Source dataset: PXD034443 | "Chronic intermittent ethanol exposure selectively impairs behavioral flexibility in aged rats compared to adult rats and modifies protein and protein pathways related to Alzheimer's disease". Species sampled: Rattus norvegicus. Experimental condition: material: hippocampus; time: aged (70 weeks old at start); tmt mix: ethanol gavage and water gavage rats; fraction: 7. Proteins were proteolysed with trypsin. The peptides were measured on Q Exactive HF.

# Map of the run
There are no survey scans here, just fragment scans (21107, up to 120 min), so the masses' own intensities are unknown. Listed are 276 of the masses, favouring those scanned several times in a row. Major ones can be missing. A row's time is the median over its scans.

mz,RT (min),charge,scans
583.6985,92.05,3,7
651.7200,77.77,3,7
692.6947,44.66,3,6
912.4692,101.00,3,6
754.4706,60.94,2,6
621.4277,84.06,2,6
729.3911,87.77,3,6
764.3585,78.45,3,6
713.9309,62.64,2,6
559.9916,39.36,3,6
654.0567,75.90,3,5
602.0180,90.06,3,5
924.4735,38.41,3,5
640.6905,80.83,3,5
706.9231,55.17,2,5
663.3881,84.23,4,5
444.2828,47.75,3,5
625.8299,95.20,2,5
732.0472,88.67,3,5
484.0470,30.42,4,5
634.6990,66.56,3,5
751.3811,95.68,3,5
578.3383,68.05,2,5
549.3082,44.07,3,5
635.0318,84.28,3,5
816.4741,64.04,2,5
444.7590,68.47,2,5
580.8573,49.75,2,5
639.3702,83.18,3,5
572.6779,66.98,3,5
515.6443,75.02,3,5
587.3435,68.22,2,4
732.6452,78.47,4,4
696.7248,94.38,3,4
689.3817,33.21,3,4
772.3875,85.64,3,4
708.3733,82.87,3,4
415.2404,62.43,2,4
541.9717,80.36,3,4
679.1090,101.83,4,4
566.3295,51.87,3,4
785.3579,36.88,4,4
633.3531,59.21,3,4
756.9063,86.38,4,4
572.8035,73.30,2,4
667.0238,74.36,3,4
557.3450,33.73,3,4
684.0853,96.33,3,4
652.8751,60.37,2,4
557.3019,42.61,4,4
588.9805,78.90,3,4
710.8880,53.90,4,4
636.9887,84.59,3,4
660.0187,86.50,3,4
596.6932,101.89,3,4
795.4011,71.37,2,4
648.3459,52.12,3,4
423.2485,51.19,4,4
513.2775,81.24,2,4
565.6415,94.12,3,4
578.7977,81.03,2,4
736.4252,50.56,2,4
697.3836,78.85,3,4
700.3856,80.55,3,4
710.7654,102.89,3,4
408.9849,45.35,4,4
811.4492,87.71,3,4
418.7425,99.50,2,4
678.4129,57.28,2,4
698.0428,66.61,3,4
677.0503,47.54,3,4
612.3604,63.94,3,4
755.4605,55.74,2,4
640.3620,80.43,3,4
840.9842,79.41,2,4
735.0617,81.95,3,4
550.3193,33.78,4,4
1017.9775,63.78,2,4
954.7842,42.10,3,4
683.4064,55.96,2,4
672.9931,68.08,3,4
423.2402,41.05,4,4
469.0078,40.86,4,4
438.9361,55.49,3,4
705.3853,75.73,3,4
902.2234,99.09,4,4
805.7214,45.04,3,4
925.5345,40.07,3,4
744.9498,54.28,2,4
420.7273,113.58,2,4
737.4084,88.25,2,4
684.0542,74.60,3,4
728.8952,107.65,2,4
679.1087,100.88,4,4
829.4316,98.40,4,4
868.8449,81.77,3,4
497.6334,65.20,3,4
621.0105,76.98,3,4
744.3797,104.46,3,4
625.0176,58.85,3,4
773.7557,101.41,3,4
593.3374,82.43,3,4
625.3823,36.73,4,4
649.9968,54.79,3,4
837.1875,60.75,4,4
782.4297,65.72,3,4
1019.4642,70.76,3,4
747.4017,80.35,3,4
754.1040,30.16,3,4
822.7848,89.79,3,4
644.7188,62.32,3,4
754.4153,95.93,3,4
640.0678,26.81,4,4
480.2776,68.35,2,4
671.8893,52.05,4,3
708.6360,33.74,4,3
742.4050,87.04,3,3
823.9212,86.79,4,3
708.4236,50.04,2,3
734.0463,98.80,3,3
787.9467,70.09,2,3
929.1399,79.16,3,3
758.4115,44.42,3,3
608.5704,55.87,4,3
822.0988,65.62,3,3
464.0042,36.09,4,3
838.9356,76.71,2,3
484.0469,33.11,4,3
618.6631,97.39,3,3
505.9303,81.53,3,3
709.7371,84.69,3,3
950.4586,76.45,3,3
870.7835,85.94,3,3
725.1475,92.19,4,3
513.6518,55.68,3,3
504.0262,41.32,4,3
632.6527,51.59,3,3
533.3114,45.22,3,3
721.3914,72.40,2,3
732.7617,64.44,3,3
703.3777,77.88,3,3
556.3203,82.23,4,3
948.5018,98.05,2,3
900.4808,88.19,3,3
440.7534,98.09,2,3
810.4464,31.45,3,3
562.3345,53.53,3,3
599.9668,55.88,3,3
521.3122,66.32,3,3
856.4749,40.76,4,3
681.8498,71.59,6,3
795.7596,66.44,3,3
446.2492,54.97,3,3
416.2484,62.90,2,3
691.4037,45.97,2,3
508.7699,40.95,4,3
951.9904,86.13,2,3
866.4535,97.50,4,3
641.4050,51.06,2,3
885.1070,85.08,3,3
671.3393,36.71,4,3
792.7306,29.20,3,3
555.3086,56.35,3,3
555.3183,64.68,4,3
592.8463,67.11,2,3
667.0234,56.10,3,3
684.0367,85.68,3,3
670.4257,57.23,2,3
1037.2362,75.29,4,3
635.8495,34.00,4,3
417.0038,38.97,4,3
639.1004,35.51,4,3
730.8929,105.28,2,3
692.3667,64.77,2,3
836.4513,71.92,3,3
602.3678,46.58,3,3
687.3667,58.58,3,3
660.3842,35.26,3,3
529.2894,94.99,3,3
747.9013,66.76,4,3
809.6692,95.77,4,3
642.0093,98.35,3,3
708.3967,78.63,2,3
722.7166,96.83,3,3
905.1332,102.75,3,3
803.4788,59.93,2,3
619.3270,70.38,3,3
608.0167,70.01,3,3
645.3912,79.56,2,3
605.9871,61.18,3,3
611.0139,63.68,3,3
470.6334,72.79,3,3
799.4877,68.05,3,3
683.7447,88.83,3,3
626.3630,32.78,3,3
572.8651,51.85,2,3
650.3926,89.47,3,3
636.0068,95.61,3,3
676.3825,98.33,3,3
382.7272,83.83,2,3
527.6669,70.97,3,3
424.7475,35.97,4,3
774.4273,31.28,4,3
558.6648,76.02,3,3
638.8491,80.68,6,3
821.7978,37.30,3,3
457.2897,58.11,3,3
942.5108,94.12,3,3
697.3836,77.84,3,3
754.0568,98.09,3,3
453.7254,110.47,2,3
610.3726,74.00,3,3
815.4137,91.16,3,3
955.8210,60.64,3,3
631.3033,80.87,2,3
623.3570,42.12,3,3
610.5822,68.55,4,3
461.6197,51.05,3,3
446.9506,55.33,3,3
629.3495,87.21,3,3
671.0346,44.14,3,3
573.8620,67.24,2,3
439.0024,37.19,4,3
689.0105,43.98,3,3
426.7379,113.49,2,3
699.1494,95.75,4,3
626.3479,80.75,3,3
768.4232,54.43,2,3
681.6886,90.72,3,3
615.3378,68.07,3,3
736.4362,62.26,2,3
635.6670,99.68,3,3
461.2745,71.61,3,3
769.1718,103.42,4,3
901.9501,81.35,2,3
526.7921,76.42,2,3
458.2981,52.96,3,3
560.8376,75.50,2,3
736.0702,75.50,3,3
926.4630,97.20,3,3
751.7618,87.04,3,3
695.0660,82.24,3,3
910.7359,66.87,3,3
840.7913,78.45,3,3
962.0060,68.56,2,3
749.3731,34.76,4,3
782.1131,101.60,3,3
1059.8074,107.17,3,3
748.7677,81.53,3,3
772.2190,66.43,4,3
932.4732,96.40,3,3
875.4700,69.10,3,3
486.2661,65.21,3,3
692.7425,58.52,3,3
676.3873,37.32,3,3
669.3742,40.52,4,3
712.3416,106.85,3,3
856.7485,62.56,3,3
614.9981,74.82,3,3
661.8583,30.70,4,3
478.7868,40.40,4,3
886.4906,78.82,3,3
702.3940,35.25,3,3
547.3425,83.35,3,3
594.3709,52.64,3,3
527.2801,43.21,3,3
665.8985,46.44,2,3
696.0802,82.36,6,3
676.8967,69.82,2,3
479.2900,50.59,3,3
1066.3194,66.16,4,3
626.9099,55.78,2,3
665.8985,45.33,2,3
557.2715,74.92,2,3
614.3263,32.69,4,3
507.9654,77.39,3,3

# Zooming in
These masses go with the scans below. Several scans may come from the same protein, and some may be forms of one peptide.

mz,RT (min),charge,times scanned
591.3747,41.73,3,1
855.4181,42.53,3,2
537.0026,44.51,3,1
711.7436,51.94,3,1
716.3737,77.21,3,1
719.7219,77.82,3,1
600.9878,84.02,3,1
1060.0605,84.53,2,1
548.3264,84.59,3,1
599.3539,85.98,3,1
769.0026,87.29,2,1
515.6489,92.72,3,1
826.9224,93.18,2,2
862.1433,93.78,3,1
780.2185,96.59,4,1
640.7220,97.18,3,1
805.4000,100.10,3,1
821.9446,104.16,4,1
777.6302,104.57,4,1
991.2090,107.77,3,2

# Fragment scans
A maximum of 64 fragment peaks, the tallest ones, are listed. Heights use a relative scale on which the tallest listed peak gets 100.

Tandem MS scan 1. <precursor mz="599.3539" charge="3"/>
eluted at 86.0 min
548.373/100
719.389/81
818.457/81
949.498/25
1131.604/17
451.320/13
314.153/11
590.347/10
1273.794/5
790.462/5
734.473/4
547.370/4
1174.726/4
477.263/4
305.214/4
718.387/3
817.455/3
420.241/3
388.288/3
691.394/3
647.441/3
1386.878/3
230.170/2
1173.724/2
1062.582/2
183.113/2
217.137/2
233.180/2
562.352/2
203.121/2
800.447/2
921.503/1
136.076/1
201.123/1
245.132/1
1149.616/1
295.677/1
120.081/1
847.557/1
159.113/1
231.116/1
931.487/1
Match: [TMTpro]-DGLEVMLSVPK[TMTpro]
Estimated probability: 99%
Not ruled out: -
Peak labels: 183.113 = int LS-H2O, 201.123 = int LS, 203.121 = int VM-CO, 217.137 = int ML-CO, 231.116 = int VM, 245.132 = int ML, 305.214 = whole tag, 420.241 = b1, 451.320 = y1, 477.263 = b2, 548.373 = y2, 562.352 = a3, 590.347 = b3, 647.441 = y3, 691.394 = a4, 719.389 = b4, 734.473 = y4, 790.462 = a5, 800.447 = b5-H2O, 818.457 = b5, 847.557 = y5, 921.503 = a6, 931.487 = b6-H2O, 949.498 = b6, 1062.582 = b7, 1131.604 = b8-H2O, 1149.616 = b8

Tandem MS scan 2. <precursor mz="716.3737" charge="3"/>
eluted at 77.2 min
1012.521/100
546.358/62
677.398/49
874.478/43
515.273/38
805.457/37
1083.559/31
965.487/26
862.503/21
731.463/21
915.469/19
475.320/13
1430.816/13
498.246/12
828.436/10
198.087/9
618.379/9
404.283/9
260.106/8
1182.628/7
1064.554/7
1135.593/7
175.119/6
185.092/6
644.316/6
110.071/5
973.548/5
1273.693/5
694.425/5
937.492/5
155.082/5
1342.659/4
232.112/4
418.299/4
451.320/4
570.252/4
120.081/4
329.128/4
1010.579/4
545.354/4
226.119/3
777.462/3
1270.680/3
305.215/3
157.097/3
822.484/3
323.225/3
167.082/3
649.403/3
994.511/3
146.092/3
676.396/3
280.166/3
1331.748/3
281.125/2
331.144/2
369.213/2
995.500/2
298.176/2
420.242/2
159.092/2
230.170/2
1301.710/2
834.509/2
Match: [TMTpro]-VAAMQC[Carbamidomethyl]VAPSIAEPGWR
Estimated probability: 99%
Not ruled out: -
Peak labels: 155.082 = int PG, 157.097 = int PS-CO, 159.092 = imm(W), 167.082 = int PS-H2O, 175.119 = y1, 185.092 = int PS, 232.112 = int MQ-CO, 260.106 = int MQ, 280.166 = int PSI-H2O, 298.176 = int PSI, 305.215 = whole tag, 331.144 = int AMQ, 369.213 = int APSI, 404.283 = b1, 475.320 = b2, 498.246 = y4-NH3, 515.273 = y4, 546.358 = b3, 644.316 = y5, 649.403 = a4, 677.398 = b4, 777.462 = a5, 805.457 = b5, 828.436 = y7, 915.469 = y8, 937.492 = a6, 965.487 = b6, 994.511 = y9-H2O, 995.500 = y9-NH3, 1012.521 = y9, 1064.554 = b7, 1083.559 = y10, 1135.593 = b8, 1182.628 = y11, 1342.659 = y12

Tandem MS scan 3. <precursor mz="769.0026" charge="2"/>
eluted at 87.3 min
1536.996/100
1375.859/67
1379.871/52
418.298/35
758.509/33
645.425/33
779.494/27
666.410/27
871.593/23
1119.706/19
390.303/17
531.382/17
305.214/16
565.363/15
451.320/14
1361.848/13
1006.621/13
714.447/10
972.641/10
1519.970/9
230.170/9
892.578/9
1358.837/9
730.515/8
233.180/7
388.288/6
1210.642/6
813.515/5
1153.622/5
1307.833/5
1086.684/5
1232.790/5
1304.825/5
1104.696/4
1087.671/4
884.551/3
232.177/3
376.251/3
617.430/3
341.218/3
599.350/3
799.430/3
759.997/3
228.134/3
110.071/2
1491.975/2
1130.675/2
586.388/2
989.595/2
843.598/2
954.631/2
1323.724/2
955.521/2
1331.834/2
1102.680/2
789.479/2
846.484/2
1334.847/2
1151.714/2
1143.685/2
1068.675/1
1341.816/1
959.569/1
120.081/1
Match: [TMTpro]-ILNILTNK[TMTpro]
Estimated probability: 99%
Not ruled out: -
Peak labels: 228.134 = int LN, 305.214 = whole tag, 341.218 = int LNI, 390.303 = a1, 418.298 = b1, 451.320 = y1, 531.382 = b2, 565.363 = y2, 617.430 = a3, 645.425 = b3, 666.410 = y3, 730.515 = a4, 758.509 = b4, 759.997 = precursor-H2O++, 779.494 = y4, 843.598 = a5, 871.593 = b5, 892.578 = y5, 954.631 = b6-H2O, 972.641 = b6, 989.595 = y6-NH3, 1006.621 = y6, 1068.675 = b7-H2O, 1086.684 = b7, 1102.680 = y7-NH3, 1119.706 = y7, 1536.996 = precursor

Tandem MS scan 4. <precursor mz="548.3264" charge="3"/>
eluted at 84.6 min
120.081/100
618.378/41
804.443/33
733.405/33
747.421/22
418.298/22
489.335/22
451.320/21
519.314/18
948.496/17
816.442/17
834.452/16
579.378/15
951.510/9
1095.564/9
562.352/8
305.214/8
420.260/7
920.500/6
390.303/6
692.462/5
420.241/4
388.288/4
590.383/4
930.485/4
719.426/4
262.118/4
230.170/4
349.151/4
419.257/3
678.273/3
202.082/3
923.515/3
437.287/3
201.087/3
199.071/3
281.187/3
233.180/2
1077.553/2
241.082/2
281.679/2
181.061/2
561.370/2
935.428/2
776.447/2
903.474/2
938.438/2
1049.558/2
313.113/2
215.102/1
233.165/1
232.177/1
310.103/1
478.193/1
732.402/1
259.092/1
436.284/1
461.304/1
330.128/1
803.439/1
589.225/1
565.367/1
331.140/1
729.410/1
Match: [TMTpro]-DVVDAFLQK[TMTpro]
Estimated probability: 99%
Not ruled out: -
Peak labels: 120.081 = imm(F), 215.102 = int VD, 281.679 = y2-NH3++, 305.214 = whole tag, 420.241 = b1, 451.320 = y1, 519.314 = b2, 561.370 = y2-H2O, 562.352 = y2-NH3, 579.378 = y2, 590.383 = a3, 618.378 = b3, 692.462 = y3, 733.405 = b4, 776.447 = a5, 804.443 = b5, 923.515 = a6, 951.510 = b6

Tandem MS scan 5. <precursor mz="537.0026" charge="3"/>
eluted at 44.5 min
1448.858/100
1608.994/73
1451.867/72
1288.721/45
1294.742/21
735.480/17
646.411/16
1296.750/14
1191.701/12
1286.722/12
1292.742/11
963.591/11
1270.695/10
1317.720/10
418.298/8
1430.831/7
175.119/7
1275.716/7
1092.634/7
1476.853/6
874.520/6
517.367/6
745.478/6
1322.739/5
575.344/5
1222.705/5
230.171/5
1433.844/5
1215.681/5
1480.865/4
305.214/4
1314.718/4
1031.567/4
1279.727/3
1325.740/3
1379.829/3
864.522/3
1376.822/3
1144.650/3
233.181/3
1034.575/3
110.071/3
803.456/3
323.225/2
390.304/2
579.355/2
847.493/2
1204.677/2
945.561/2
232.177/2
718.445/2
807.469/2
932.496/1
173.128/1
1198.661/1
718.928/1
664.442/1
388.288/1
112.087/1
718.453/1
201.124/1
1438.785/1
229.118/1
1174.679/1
Match: unknown

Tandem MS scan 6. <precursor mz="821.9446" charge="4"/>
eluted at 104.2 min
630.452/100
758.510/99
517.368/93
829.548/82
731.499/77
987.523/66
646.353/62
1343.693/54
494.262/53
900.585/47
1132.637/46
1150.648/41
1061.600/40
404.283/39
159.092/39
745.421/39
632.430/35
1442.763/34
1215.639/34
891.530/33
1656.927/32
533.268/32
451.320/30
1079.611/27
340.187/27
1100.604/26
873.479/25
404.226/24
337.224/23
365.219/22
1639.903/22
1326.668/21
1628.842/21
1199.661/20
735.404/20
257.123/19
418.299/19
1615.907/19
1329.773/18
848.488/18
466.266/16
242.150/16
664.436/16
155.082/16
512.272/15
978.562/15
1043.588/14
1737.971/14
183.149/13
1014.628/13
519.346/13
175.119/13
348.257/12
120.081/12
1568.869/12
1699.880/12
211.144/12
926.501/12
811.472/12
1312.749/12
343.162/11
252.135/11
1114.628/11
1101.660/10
Match: [TMTpro]-VILQAANSDIQQAWVQDINQVLETQR
Estimated probability: 99%
Not ruled out: -
Peak labels: 159.092 = imm(W), 175.119 = y1, 242.150 = int LQ, 257.123 = int QQ, 343.162 = int VQD, 404.226 = y3, 404.283 = b1, 494.262 = y8++, 517.368 = b2, 533.268 = y4, 630.452 = b3, 646.353 = y5, 745.421 = y6, 758.510 = b4, 829.548 = b5, 873.479 = y7, 900.585 = b6, 987.523 = y8, 1014.628 = b7, 1100.604 = y9, 1101.660 = b8, 1199.661 = b9-NH3, 1215.639 = y10, 1312.749 = b10-NH3, 1326.668 = y11-NH3, 1329.773 = b10, 1343.693 = y11, 1442.763 = y12, 1568.869 = b12-NH3, 1628.842 = y13, 1639.903 = b13-NH3, 1656.927 = b13, 1699.880 = y14

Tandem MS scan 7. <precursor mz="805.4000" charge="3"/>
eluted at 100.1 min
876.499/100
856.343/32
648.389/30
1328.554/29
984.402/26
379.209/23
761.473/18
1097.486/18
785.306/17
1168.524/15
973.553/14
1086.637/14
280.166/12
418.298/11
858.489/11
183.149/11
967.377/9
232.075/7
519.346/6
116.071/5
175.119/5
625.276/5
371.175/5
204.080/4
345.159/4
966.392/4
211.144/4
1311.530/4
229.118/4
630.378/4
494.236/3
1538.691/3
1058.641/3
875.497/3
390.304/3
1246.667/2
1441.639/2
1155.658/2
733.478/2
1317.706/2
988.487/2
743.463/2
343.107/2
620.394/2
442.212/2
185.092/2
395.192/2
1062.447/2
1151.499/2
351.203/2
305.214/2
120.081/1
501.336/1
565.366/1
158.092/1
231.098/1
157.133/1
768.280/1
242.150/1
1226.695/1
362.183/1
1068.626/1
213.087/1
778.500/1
Match: [TMTpro]-ITEIDPIC[Carbamidomethyl]ALQAC[Carbamidomethyl]MDGFR
Estimated probability: 99%
Not ruled out: -
Peak labels: 120.081 = imm(F), 158.092 = y1-NH3, 175.119 = y1, 183.149 = int PI-CO, 185.092 = int DP-CO, 204.080 = int C[Carbamidomethyl]A-CO, 211.144 = int PI, 213.087 = int DP, 229.118 = int ID, 231.098 = int TE, 232.075 = int C[Carbamidomethyl]A, 242.150 = int LQ, 305.214 = whole tag, 345.159 = int IC[Carbamidomethyl]A, 362.183 = y3-NH3, 371.175 = int PIC[Carbamidomethyl], 379.209 = y3, 390.304 = a1, 418.298 = b1, 442.212 = int PIC[Carbamidomethyl]A, 494.236 = y4, 501.336 = b2-H2O, 519.346 = b2, 620.394 = a3, 625.276 = y5, 630.378 = b3-H2O, 648.389 = b3, 733.478 = a4, 743.463 = b4-H2O, 761.473 = b4, 768.280 = y6-NH3, 785.306 = y6, 856.343 = y7, 858.489 = b5-H2O, 876.499 = b5, 966.392 = y8-H2O, 967.377 = y8-NH3, 973.553 = b6, 984.402 = y8, 1058.641 = a7, 1068.626 = b7-H2O, 1086.637 = b7, 1097.486 = y9, 1151.499 = y10-NH3, 1168.524 = y10, 1246.667 = b8, 1311.530 = y11-NH3, 1317.706 = b9, 1328.554 = y11, 1441.639 = y12, 1538.691 = y13

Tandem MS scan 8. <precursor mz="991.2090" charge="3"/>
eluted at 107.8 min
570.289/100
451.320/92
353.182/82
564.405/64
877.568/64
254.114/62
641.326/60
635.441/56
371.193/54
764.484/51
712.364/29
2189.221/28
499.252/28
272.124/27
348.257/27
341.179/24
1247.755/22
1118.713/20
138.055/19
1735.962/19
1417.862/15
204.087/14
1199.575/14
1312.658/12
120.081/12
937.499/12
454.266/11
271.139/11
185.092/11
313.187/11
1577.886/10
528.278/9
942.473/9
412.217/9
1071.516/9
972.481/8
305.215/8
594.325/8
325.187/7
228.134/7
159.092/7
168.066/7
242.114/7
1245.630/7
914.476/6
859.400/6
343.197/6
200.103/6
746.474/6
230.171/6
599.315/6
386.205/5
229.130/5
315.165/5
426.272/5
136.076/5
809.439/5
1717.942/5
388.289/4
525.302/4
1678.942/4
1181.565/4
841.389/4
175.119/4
Match: [Acetyl]-AASVQAAAAPSGVLGTC[Carbamidomethyl]GLEQILEALK[TMTpro]
Estimated probability: 99%
Not ruled out: -
Peak labels: 185.092 = b2, 200.103 = int QA, 228.134 = int VQ, 242.114 = int PSG, 254.114 = b3-H2O, 271.139 = int QAA, 272.124 = b3, 305.215 = whole tag, 315.165 = int SVQ, 343.197 = a4, 353.182 = b4-H2O, 371.193 = b4, 386.205 = int ASVQ, 451.320 = y1, 454.266 = int PSGVL, 499.252 = b5, 564.405 = y2, 570.289 = b6, 635.441 = y3, 641.326 = b7, 712.364 = b8, 746.474 = y4-H2O, 764.484 = y4, 877.568 = y5, 1118.713 = y7, 1247.755 = y8, 1417.862 = y10, 1577.886 = y11, 1678.942 = y12, 1717.942 = y13-H2O, 1735.962 = y13, 2189.221 = y18

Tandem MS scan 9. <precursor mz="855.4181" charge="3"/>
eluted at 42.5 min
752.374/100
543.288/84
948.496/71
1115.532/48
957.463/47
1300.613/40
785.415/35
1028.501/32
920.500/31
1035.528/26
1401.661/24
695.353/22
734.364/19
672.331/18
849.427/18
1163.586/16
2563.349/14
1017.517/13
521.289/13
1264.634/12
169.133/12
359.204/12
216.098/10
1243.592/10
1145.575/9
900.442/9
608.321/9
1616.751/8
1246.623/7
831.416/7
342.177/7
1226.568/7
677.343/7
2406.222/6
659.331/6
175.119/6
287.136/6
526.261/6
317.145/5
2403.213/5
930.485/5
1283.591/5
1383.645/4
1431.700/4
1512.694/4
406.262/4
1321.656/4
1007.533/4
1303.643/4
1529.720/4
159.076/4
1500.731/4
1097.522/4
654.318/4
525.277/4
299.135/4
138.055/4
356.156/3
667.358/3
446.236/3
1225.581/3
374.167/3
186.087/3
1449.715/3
Match: [TMTpro]-TDSSGPVSQTGQSAGDLEPSPSR
Estimated probability: 99%
Not ruled out: -
Peak labels: 159.076 = int TG, 175.119 = y1, 186.087 = int GQ, 216.098 = int SQ, 287.136 = int QTG, 299.135 = int SQT-H2O, 317.145 = int SQT, 342.177 = y3-NH3, 359.204 = y3, 374.167 = int SQTG, 406.262 = b1, 446.236 = y4, 521.289 = b2, 525.277 = y5-H2O, 526.261 = y5-NH3, 543.288 = y5, 608.321 = b3, 654.318 = y6-H2O, 667.358 = a4, 672.331 = y6, 677.343 = b4-H2O, 695.353 = b4, 734.364 = b5-H2O, 752.374 = b5, 785.415 = y7, 831.416 = b6-H2O, 849.427 = b6, 900.442 = y8, 920.500 = a7, 930.485 = b7-H2O, 948.496 = b7, 957.463 = y9, 1007.533 = a8, 1017.517 = b8-H2O, 1028.501 = y10, 1035.528 = b8, 1097.522 = y11-H2O, 1115.532 = y11, 1145.575 = b9-H2O, 1163.586 = b9, 1225.581 = y12-H2O, 1226.568 = y12-NH3, 1243.592 = y12, 1246.623 = b10-H2O, 1264.634 = b10, 1283.591 = y13-NH3, 1300.613 = y13, 1303.643 = b11-H2O, 1321.656 = b11, 1383.645 = y14-H2O, 1401.661 = y14, 1431.700 = b12-H2O, 1449.715 = b12, 1512.694 = y15-NH3, 1529.720 = y15, 1616.751 = y16

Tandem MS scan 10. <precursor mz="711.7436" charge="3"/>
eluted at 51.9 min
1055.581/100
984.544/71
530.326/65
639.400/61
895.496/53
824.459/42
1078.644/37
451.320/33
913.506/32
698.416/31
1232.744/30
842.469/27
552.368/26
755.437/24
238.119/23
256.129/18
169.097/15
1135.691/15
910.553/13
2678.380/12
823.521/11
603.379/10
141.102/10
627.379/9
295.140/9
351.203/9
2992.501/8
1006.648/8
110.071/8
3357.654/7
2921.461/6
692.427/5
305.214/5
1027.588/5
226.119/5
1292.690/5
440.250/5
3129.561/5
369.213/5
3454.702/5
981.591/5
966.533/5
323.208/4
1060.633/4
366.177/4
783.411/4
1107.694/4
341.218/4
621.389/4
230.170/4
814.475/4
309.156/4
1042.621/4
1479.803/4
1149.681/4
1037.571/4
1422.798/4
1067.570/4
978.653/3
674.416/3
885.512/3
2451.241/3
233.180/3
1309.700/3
Match: [TMTpro]-PQPAGSAAAPASLASTK[TMTpro]
Estimated probability: 99%
Not ruled out: -
Peak labels: 141.102 = int PA-CO, 169.097 = int PA, 226.119 = int QP, 238.119 = int PAS-H2O, 256.129 = int PAS, 305.214 = whole tag, 369.213 = int PASL, 440.250 = int PASLA, 451.320 = y1, 530.326 = b2, 552.368 = y2, 621.389 = y3-H2O, 627.379 = b3, 639.400 = y3, 692.427 = y4-H2O, 698.416 = b4, 755.437 = b5, 814.475 = a6, 823.521 = y5, 824.459 = b6-H2O, 842.469 = b6, 885.512 = a7, 895.496 = b7-H2O, 910.553 = y6, 913.506 = b7, 966.533 = b8-H2O, 981.591 = y7, 984.544 = b8, 1027.588 = a9, 1037.571 = b9-H2O, 1055.581 = b9, 1060.633 = y8-H2O, 1078.644 = y8, 1149.681 = y9, 1292.690 = b12-H2O

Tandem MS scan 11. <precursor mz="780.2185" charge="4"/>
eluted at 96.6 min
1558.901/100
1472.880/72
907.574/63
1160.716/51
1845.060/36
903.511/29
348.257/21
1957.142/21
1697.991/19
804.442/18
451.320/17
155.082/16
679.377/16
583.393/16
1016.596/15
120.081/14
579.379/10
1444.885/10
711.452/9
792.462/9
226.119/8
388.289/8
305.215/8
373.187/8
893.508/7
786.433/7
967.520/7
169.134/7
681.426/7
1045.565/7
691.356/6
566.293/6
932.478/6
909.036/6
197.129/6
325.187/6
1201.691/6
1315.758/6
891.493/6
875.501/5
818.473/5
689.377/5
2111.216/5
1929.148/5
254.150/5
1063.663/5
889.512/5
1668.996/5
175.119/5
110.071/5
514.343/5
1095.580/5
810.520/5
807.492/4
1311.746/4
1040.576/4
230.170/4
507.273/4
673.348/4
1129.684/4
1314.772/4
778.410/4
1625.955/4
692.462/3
Match: [TMTpro]-TC[Carbamidomethyl]LITFK[TMTpro]PGAFIPGVPVQPVVLR
Estimated probability: 99%
Not ruled out: -
Peak labels: 120.081 = imm(F), 155.082 = int PG, 169.134 = int VP-CO, 175.119 = y1, 197.129 = int VP, 226.119 = int QP, 254.150 = int PGV, 305.215 = whole tag, 325.187 = int PVQ, 373.187 = int PGAF, 566.293 = b2, 583.393 = y5, 679.377 = b3, 681.426 = int TFK[TMTpro], 711.452 = y6, 792.462 = b4, 810.520 = y7, 875.501 = b5-H2O, 893.508 = b5, 907.574 = y8, 1040.576 = b6, 1063.663 = y10, 1160.716 = y11, 1444.885 = a7, 1472.880 = b7, 1697.991 = b10, 1845.060 = b11

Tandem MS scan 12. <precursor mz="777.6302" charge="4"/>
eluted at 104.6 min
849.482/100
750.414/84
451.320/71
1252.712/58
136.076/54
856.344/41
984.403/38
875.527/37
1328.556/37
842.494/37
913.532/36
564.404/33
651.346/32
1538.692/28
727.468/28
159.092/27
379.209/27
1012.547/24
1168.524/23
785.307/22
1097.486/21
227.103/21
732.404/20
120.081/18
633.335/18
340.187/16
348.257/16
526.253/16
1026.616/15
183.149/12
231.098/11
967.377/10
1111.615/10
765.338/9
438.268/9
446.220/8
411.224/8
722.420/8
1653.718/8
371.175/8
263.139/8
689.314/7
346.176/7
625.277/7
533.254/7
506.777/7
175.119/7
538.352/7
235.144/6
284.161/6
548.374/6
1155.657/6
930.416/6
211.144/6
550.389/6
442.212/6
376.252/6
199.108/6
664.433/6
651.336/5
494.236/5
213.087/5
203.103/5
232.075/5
Match: [TMTpro]-AMGSVVYVTEIDPIC[Carbamidomethyl]ALQAC[Carbamidomethyl]MDGFR
Estimated probability: 99%
Not ruled out: -
Peak labels: 120.081 = imm(F), 136.076 = imm(Y), 175.119 = y1, 183.149 = int PI-CO, 203.103 = int TE-CO, 211.144 = int PI, 213.087 = int DP, 231.098 = int TE, 232.075 = int C[Carbamidomethyl]A, 235.144 = int VY-CO, 263.139 = int VY, 348.257 = a1, 371.175 = int PIC[Carbamidomethyl], 376.252 = b1, 379.209 = y3, 442.212 = int PIC[Carbamidomethyl]A, 494.236 = y4, 625.277 = y5, 633.335 = b4-H2O, 651.346 = b4, 722.420 = a5, 732.404 = b5-H2O, 750.414 = b5, 785.307 = y6, 849.482 = b6, 856.344 = y7, 967.377 = y8-NH3, 984.403 = y8, 1012.547 = b7, 1097.486 = y9, 1111.615 = b8, 1168.524 = y10, 1328.556 = y11, 1538.692 = y13, 1653.718 = y14

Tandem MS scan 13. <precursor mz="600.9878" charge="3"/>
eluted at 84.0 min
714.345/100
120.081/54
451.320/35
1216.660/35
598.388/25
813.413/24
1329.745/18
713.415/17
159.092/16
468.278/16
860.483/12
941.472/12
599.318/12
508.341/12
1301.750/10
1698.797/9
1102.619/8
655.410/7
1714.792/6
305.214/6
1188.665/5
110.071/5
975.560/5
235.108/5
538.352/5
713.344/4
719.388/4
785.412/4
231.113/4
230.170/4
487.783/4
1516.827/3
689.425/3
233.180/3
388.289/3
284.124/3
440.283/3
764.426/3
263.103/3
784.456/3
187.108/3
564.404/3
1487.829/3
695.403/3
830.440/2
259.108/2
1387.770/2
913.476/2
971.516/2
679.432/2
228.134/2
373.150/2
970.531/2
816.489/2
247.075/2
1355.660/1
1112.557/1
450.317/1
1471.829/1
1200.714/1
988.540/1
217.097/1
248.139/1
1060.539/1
Match: [TMTpro]-YMDVQFDFK[TMTpro]
Estimated probability: 99%
Not ruled out: -
Peak labels: 120.081 = imm(F), 228.134 = int VQ, 235.108 = int FD-CO, 247.075 = int MD, 263.103 = int FD, 305.214 = whole tag, 440.283 = a1, 451.320 = y1, 468.278 = b1, 598.388 = y2, 599.318 = b2, 695.403 = y3-H2O, 713.415 = y3, 714.345 = b3, 813.413 = b4, 860.483 = y4, 913.476 = a5, 941.472 = b5, 970.531 = y5-H2O, 971.516 = y5-NH3, 988.540 = y5

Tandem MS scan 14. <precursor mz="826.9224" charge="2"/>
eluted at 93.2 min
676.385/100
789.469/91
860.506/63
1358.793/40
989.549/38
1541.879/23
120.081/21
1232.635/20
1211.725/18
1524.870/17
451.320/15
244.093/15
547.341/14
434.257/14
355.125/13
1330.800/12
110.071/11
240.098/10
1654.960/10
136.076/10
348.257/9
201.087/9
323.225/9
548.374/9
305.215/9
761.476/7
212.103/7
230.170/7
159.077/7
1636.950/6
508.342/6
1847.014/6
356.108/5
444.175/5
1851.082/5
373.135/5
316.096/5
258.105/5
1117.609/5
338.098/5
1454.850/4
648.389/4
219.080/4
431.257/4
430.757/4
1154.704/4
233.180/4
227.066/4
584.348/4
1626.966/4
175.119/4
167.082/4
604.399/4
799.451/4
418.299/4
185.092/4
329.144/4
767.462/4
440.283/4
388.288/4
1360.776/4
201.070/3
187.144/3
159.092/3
Match: [TMTpro]-EIEIAEQDMSAL
Estimated probability: 99%
Not ruled out: -
Peak labels: 159.077 = int SA, 201.070 = int MS-H2O, 201.087 = int AE, 219.080 = int MS, 244.093 = int QD, 305.215 = whole tag, 329.144 = int AEQ, 355.125 = int EQD-H2O, 373.135 = int EQD, 434.257 = b1, 444.175 = int AEQD, 547.341 = b2, 648.389 = a3, 676.385 = b3, 761.476 = a4, 789.469 = b4, 860.506 = b5, 989.549 = b6, 1117.609 = b7, 1232.635 = b8

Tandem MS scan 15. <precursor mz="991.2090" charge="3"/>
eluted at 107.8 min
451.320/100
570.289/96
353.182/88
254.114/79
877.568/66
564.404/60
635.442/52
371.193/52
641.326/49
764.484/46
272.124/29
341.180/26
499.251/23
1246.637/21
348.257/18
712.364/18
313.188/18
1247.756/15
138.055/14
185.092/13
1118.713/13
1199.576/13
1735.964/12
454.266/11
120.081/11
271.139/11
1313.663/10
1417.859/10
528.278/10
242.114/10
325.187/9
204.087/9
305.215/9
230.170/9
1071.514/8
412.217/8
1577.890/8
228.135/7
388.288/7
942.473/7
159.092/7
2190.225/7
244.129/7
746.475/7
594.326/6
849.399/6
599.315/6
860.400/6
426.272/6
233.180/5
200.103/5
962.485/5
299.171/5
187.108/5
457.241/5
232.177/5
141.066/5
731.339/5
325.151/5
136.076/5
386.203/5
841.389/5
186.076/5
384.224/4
The same precursor as scan 8 and at about the same time. Shared peaks include scan 8's y3, y4, y5, y7, y8, y10, y11 and y13.
Match: [Acetyl]-AASVQAAAAPSGVLGTC[Carbamidomethyl]GLEQILEALK[TMTpro]
Estimated probability: 99%
Not ruled out: -
Peak labels: 185.092 = b2, 187.108 = int SV, 200.103 = int QA, 228.135 = int VQ, 242.114 = int PSG, 244.129 = a3, 254.114 = b3-H2O, 271.139 = int QAA, 272.124 = b3, 299.171 = int VQA, 305.215 = whole tag, 341.180 = int PSGV, 353.182 = b4-H2O, 371.193 = b4, 386.203 = int ASVQ, 451.320 = y1, 454.266 = int PSGVL, 499.251 = b5, 564.404 = y2, 570.289 = b6, 635.442 = y3, 641.326 = b7, 712.364 = b8, 746.475 = y4-H2O, 764.484 = y4, 877.568 = y5, 1118.713 = y7, 1247.756 = y8, 1417.859 = y10, 1577.890 = y11, 1735.964 = y13

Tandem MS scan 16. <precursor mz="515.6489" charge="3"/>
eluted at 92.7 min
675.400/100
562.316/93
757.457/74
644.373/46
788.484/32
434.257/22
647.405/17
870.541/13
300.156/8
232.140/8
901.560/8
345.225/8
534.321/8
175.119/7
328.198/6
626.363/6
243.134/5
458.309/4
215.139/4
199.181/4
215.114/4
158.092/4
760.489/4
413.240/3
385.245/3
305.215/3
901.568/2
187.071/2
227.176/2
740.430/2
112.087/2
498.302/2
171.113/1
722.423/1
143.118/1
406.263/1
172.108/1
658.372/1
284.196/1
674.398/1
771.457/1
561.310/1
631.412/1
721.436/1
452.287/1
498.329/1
Match: [TMTpro]-EQLILEGLLGR
Estimated probability: 99%
Not ruled out: -
Peak labels: 112.087 = imm(R-NH3), 143.118 = int GL-CO, 158.092 = y1-NH3, 171.113 = int GL, 175.119 = y1, 187.071 = int EG, 199.181 = int LI-CO, 215.114 = y2-NH3, 215.139 = int LE-CO, 227.176 = int LI, 232.140 = y2, 243.134 = int LE, 284.196 = int GLL, 300.156 = int LEG, 305.215 = whole tag, 328.198 = y3-NH3, 345.225 = y3, 406.263 = a1, 413.240 = int ILEG, 434.257 = b1, 458.309 = y4, 498.302 = y5-NH3, 534.321 = a2, 562.316 = b2, 626.363 = y6-H2O, 644.373 = y6, 647.405 = a3, 658.372 = b3-NH3, 675.400 = b3, 740.430 = y7-NH3, 757.457 = y7, 760.489 = a4, 771.457 = b4-NH3, 788.484 = b4, 870.541 = y8, 901.568 = b5

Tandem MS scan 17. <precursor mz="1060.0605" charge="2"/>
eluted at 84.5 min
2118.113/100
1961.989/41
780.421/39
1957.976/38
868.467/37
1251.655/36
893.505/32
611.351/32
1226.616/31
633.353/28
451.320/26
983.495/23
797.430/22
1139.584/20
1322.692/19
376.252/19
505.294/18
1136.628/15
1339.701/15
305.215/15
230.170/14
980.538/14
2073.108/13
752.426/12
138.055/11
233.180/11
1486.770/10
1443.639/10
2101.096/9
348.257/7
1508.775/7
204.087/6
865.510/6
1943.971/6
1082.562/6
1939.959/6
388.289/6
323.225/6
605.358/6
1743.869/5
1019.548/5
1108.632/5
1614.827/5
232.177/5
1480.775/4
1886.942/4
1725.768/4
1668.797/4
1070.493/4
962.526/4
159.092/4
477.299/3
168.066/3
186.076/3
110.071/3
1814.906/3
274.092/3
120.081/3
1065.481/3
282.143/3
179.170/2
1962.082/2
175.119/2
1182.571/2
Match: [TMTpro]-AEQFLSGVDAWC[Carbamidomethyl]K[TMTpro]
Estimated probability: 99%
Not ruled out: -
Peak labels: 120.081 = imm(F), 159.092 = imm(W), 305.215 = whole tag, 348.257 = a1, 376.252 = b1, 451.320 = y1, 477.299 = a2, 505.294 = b2, 605.358 = a3, 611.351 = y2, 633.353 = b3, 752.426 = a4, 780.421 = b4, 797.430 = y3, 865.510 = a5, 868.467 = y4, 893.505 = b5, 962.526 = b6-H2O, 980.538 = b6, 983.495 = y5, 1019.548 = b7-H2O, 1082.562 = y6, 1108.632 = a8, 1136.628 = b8, 1139.584 = y7, 1226.616 = y8, 1251.655 = b9, 1322.692 = b10, 1339.701 = y9, 1480.775 = a11, 1486.770 = y10, 1508.775 = b11, 1614.827 = y11, 1668.797 = b12, 1743.869 = y12

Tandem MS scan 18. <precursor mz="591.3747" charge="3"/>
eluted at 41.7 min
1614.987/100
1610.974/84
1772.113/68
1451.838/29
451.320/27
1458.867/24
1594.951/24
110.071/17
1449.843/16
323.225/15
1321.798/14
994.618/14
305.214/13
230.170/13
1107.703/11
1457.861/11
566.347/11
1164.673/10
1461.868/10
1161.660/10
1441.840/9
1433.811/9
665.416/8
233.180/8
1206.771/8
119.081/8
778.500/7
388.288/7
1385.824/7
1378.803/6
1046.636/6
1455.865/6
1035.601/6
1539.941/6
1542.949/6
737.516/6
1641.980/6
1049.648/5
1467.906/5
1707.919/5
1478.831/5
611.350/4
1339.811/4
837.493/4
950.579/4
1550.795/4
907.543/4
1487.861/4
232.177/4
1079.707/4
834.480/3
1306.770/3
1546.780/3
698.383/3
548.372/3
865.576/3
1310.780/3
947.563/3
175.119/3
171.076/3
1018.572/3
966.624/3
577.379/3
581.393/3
Match: [TMTpro]-K[TMTpro]QELVDK[TMTpro]
Estimated probability: 99%
Not ruled out: -
Peak labels: 305.214 = whole tag, 451.320 = y1, 566.347 = y2, 665.416 = y3, 737.516 = b1, 778.500 = y4, 865.576 = b2, 907.543 = y5, 966.624 = a3, 994.618 = b3, 1018.572 = y6-NH3, 1035.601 = y6, 1079.707 = a4, 1107.703 = b4, 1206.771 = b5, 1321.798 = b6, 1772.113 = precursor

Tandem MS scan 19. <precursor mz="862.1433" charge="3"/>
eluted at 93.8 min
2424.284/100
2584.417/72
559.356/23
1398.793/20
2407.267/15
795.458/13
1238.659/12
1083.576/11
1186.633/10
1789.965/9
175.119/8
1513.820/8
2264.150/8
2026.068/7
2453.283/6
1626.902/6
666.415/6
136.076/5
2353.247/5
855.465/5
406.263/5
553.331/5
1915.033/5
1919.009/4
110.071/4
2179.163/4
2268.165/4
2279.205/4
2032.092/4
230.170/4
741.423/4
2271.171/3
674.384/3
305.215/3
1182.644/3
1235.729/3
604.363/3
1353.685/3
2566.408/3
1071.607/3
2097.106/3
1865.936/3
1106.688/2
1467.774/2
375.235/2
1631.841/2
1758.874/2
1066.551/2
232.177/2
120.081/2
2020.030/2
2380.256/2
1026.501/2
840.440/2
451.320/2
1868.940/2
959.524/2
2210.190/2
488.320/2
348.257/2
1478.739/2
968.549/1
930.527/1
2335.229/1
Match: [TMTpro]-TFLEYLDYEK[TMTpro]DALSIR
Estimated probability: 99%
Not ruled out: -
Peak labels: 120.081 = imm(F), 136.076 = imm(Y), 175.119 = y1, 305.215 = whole tag, 375.235 = y3, 406.263 = b1, 488.320 = y4, 553.331 = b2, 559.356 = y5, 666.415 = b3, 674.384 = y6, 795.458 = b4, 840.440 = int DYEK[TMTpro], 1071.607 = b6, 1106.688 = y7, 1186.633 = b7, 1235.729 = y8, 1398.793 = y9, 1478.739 = b9, 1513.820 = y10, 1626.902 = y11, 1789.965 = y12, 1919.009 = y13, 2026.068 = b11, 2032.092 = y14, 2097.106 = b12, 2179.163 = y15, 2210.190 = b13, 2279.205 = b14-H2O, 2584.417 = precursor

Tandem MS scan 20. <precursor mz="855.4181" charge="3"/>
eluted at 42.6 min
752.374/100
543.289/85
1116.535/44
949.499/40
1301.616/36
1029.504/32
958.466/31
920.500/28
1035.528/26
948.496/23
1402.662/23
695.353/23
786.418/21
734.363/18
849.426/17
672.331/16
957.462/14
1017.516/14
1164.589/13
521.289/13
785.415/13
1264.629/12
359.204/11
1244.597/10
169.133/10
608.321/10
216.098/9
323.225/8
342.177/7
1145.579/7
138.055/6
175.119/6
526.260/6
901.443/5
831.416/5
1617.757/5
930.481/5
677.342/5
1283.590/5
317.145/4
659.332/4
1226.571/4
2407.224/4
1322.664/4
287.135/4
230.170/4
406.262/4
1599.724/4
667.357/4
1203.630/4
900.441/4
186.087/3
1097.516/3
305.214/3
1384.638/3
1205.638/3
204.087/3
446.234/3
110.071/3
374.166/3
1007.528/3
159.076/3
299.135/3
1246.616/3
Same precursor as scan 9 and at about the same time. Shared peaks include that scan's y1, y3, y4, y5, y6, y7, y8 and y9.
Match: [TMTpro]-TDSSGPVSQTGQSAGDLEPSPSR
Estimated probability: 99%
Not ruled out: -
Peak labels: 159.076 = int TG, 175.119 = y1, 186.087 = int GQ, 216.098 = int SQ, 287.135 = int QTG, 299.135 = int SQT-H2O, 305.214 = whole tag, 317.145 = int SQT, 342.177 = y3-NH3, 359.204 = y3, 374.166 = int SQTG, 406.262 = b1, 446.234 = y4, 521.289 = b2, 526.260 = y5-NH3, 543.289 = y5, 608.321 = b3, 667.357 = a4, 672.331 = y6, 677.342 = b4-H2O, 695.353 = b4, 734.363 = b5-H2O, 752.374 = b5, 785.415 = y7, 831.416 = b6-H2O, 849.426 = b6, 900.441 = y8, 920.500 = a7, 930.481 = b7-H2O, 948.496 = b7, 957.462 = y9, 1007.528 = a8, 1017.516 = b8-H2O, 1035.528 = b8, 1097.516 = y11-H2O, 1145.579 = b9-H2O, 1226.571 = y12-NH3, 1246.616 = b10-H2O, 1264.629 = b10, 1283.590 = y13-NH3, 1384.638 = y14-NH3, 1599.724 = y16-NH3

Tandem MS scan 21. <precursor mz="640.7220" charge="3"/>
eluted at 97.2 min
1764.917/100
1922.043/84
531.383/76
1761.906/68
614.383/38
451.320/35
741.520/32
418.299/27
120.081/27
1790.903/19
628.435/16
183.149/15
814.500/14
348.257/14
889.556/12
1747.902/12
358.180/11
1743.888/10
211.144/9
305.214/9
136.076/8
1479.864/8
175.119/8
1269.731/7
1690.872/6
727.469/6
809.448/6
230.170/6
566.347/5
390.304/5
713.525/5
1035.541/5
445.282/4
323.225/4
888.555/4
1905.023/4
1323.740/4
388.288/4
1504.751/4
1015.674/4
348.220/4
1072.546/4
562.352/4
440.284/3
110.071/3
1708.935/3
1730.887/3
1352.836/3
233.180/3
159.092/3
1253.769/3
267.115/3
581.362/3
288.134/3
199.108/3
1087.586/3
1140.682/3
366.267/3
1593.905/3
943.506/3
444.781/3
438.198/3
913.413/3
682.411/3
Match: [TMTpro]-ILPIM[Oxidation]FASLYK[TMTpro]
Estimated probability: 99%
Not ruled out: -
Peak labels: 120.081 = imm(F), 136.076 = imm(Y), 305.214 = whole tag, 358.180 = int PIM[Oxidation], 390.304 = a1, 418.299 = b1, 451.320 = y1, 531.383 = b2, 614.383 = y2, 628.435 = b3, 713.525 = a4, 727.469 = y3, 741.520 = b4, 814.500 = y4, 888.555 = b5

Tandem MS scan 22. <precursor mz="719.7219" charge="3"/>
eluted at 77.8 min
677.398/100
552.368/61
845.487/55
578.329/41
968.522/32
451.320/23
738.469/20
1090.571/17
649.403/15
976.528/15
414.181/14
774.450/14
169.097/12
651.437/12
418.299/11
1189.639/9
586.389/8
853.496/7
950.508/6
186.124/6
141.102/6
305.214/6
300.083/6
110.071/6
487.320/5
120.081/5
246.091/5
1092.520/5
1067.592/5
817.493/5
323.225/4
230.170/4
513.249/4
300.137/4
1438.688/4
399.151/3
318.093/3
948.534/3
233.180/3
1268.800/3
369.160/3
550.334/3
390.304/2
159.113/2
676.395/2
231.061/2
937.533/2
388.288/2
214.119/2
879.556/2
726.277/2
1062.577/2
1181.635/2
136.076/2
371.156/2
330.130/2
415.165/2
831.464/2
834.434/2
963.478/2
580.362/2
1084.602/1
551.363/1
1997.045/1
Match: [TMTpro]-LC[Carbamidomethyl]VPAMNVN[Deamidated]DSVTK[TMTpro]
Estimated probability: 99%
Not ruled out: -
Peak labels: 141.102 = int PA-CO, 169.097 = int PA, 186.124 = int NV-CO, 214.119 = int NV, 231.061 = int N[Deamidated]D, 246.091 = int MN, 300.083 = int N[Deamidated]DS-H2O, 300.137 = int PAM, 305.214 = whole tag, 318.093 = int N[Deamidated]DS, 330.130 = int VN[Deamidated]D, 390.304 = a1, 414.181 = int PAMN, 418.299 = b1, 451.320 = y1, 513.249 = int PAMNV, 550.334 = a2, 552.368 = y2, 578.329 = b2, 649.403 = a3, 651.437 = y3, 677.398 = b3, 738.469 = y4, 774.450 = b4, 817.493 = a5, 845.487 = b5, 853.496 = y5, 948.534 = a6, 950.508 = y6-H2O, 968.522 = y6, 976.528 = b6, 1062.577 = a7, 1067.592 = y7, 1090.571 = b7, 1181.635 = y8, 1189.639 = b8

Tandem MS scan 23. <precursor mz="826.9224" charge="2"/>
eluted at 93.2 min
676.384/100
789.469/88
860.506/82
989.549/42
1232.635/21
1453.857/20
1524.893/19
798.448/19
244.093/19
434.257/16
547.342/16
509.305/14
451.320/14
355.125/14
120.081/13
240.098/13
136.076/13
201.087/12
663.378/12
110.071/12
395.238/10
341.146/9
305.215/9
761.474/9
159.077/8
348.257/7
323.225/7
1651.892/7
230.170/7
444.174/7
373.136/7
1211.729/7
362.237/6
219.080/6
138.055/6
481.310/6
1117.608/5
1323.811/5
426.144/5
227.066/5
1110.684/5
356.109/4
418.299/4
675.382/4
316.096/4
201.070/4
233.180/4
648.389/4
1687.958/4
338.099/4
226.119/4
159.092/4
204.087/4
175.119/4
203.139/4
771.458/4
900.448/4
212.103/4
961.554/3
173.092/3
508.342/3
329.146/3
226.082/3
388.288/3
Same precursor as scan 14 and at about the same time. The peaks in common include that scan's b1, b2, b3, b4, b5, b6, b7 and b8.
Match: [TMTpro]-EIEIAEQDMSAL
Estimated probability: 99%
Not ruled out: -
Peak labels: 159.077 = int SA, 173.092 = int AE-CO, 201.070 = int MS-H2O, 201.087 = int AE, 203.139 = y2, 219.080 = int MS, 244.093 = int QD, 305.215 = whole tag, 329.146 = int AEQ, 355.125 = int EQD-H2O, 373.136 = int EQD, 434.257 = b1, 444.174 = int AEQD, 547.342 = b2, 648.389 = a3, 676.384 = b3, 761.474 = a4, 771.458 = b4-H2O, 789.469 = b4, 860.506 = b5, 961.554 = a6, 989.549 = b6, 1117.608 = b7, 1232.635 = b8

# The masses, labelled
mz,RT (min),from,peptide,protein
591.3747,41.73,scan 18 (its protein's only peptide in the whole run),[TMTpro]-K[TMTpro]QELVDK[TMTpro],Pde11a (rests on one peptide)
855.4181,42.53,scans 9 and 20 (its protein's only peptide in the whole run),[TMTpro]-TDSSGPVSQTGQSAGDLEPSPSR,Arhgef26 (rests on one peptide)
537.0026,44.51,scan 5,unknown,-
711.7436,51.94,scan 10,[TMTpro]-PQPAGSAAAPASLASTK[TMTpro],Synrg
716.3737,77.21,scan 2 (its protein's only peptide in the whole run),[TMTpro]-VAAMQC[Carbamidomethyl]VAPSIAEPGWR,Trappc9 (rests on one peptide)
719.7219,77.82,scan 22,[TMTpro]-LC[Carbamidomethyl]VPAMNVN[Deamidated]DSVTK[TMTpro],Ahcyl1
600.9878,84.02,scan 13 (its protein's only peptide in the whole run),[TMTpro]-YMDVQFDFK[TMTpro],Myo1c (rests on one peptide)
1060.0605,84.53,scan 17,[TMTpro]-AEQFLSGVDAWC[Carbamidomethyl]K[TMTpro],Kalrn
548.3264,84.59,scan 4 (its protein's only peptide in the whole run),[TMTpro]-DVVDAFLQK[TMTpro],Cyp2s1 (rests on one peptide)
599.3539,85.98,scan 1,[TMTpro]-DGLEVMLSVPK[TMTpro],Kalrn (or a close relative)
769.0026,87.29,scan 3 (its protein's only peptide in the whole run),[TMTpro]-ILNILTNK[TMTpro],Nbea (rests on one peptide)
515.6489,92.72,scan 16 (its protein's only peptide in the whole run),[TMTpro]-EQLILEGLLGR,Hdac6 (rests on one peptide)
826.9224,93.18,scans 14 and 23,[TMTpro]-EIEIAEQDMSAL,Ahcyl1
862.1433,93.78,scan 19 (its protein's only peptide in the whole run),[TMTpro]-TFLEYLDYEK[TMTpro]DALSIR,Rab3gap2 (rests on one peptide)
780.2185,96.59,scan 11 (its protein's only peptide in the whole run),[TMTpro]-TC[Carbamidomethyl]LITFK[TMTpro]PGAFIPGVPVQPVVLR,Lpcat1 (rests on one peptide)
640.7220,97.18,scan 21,[TMTpro]-ILPIM[Oxidation]FASLYK[TMTpro],Ppp2r5a
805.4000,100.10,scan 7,[TMTpro]-ITEIDPIC[Carbamidomethyl]ALQAC[Carbamidomethyl]MDGFR,Ahcyl1
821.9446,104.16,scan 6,[TMTpro]-VILQAANSDIQQAWVQDINQVLETQR,Kalrn
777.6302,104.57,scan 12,[TMTpro]-AMGSVVYVTEIDPIC[Carbamidomethyl]ALQAC[Carbamidomethyl]MDGFR,a variant or close relative of Ahcyl1
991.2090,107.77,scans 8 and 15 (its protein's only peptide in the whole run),[Acetyl]-AASVQAAAAPSGVLGTC[Carbamidomethyl]GLEQILEALK[TMTpro],Has3 (rests on one peptide)

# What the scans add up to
- Scans 1, 6 and 17: 3 peptides of Kalirin (Kalrn, P97924). These scans cover residues 406-418, 1414-1424 and 2176-2201 of its 2959 residues. 1 of the peptides could also come from a close relative.
- Scans 7, 12, 14, 22 and 23: 4 peptides of S-adenosylhomocysteine hydrolase-like protein 1 (Ahcyl1, B5DFN2) or of its close relatives.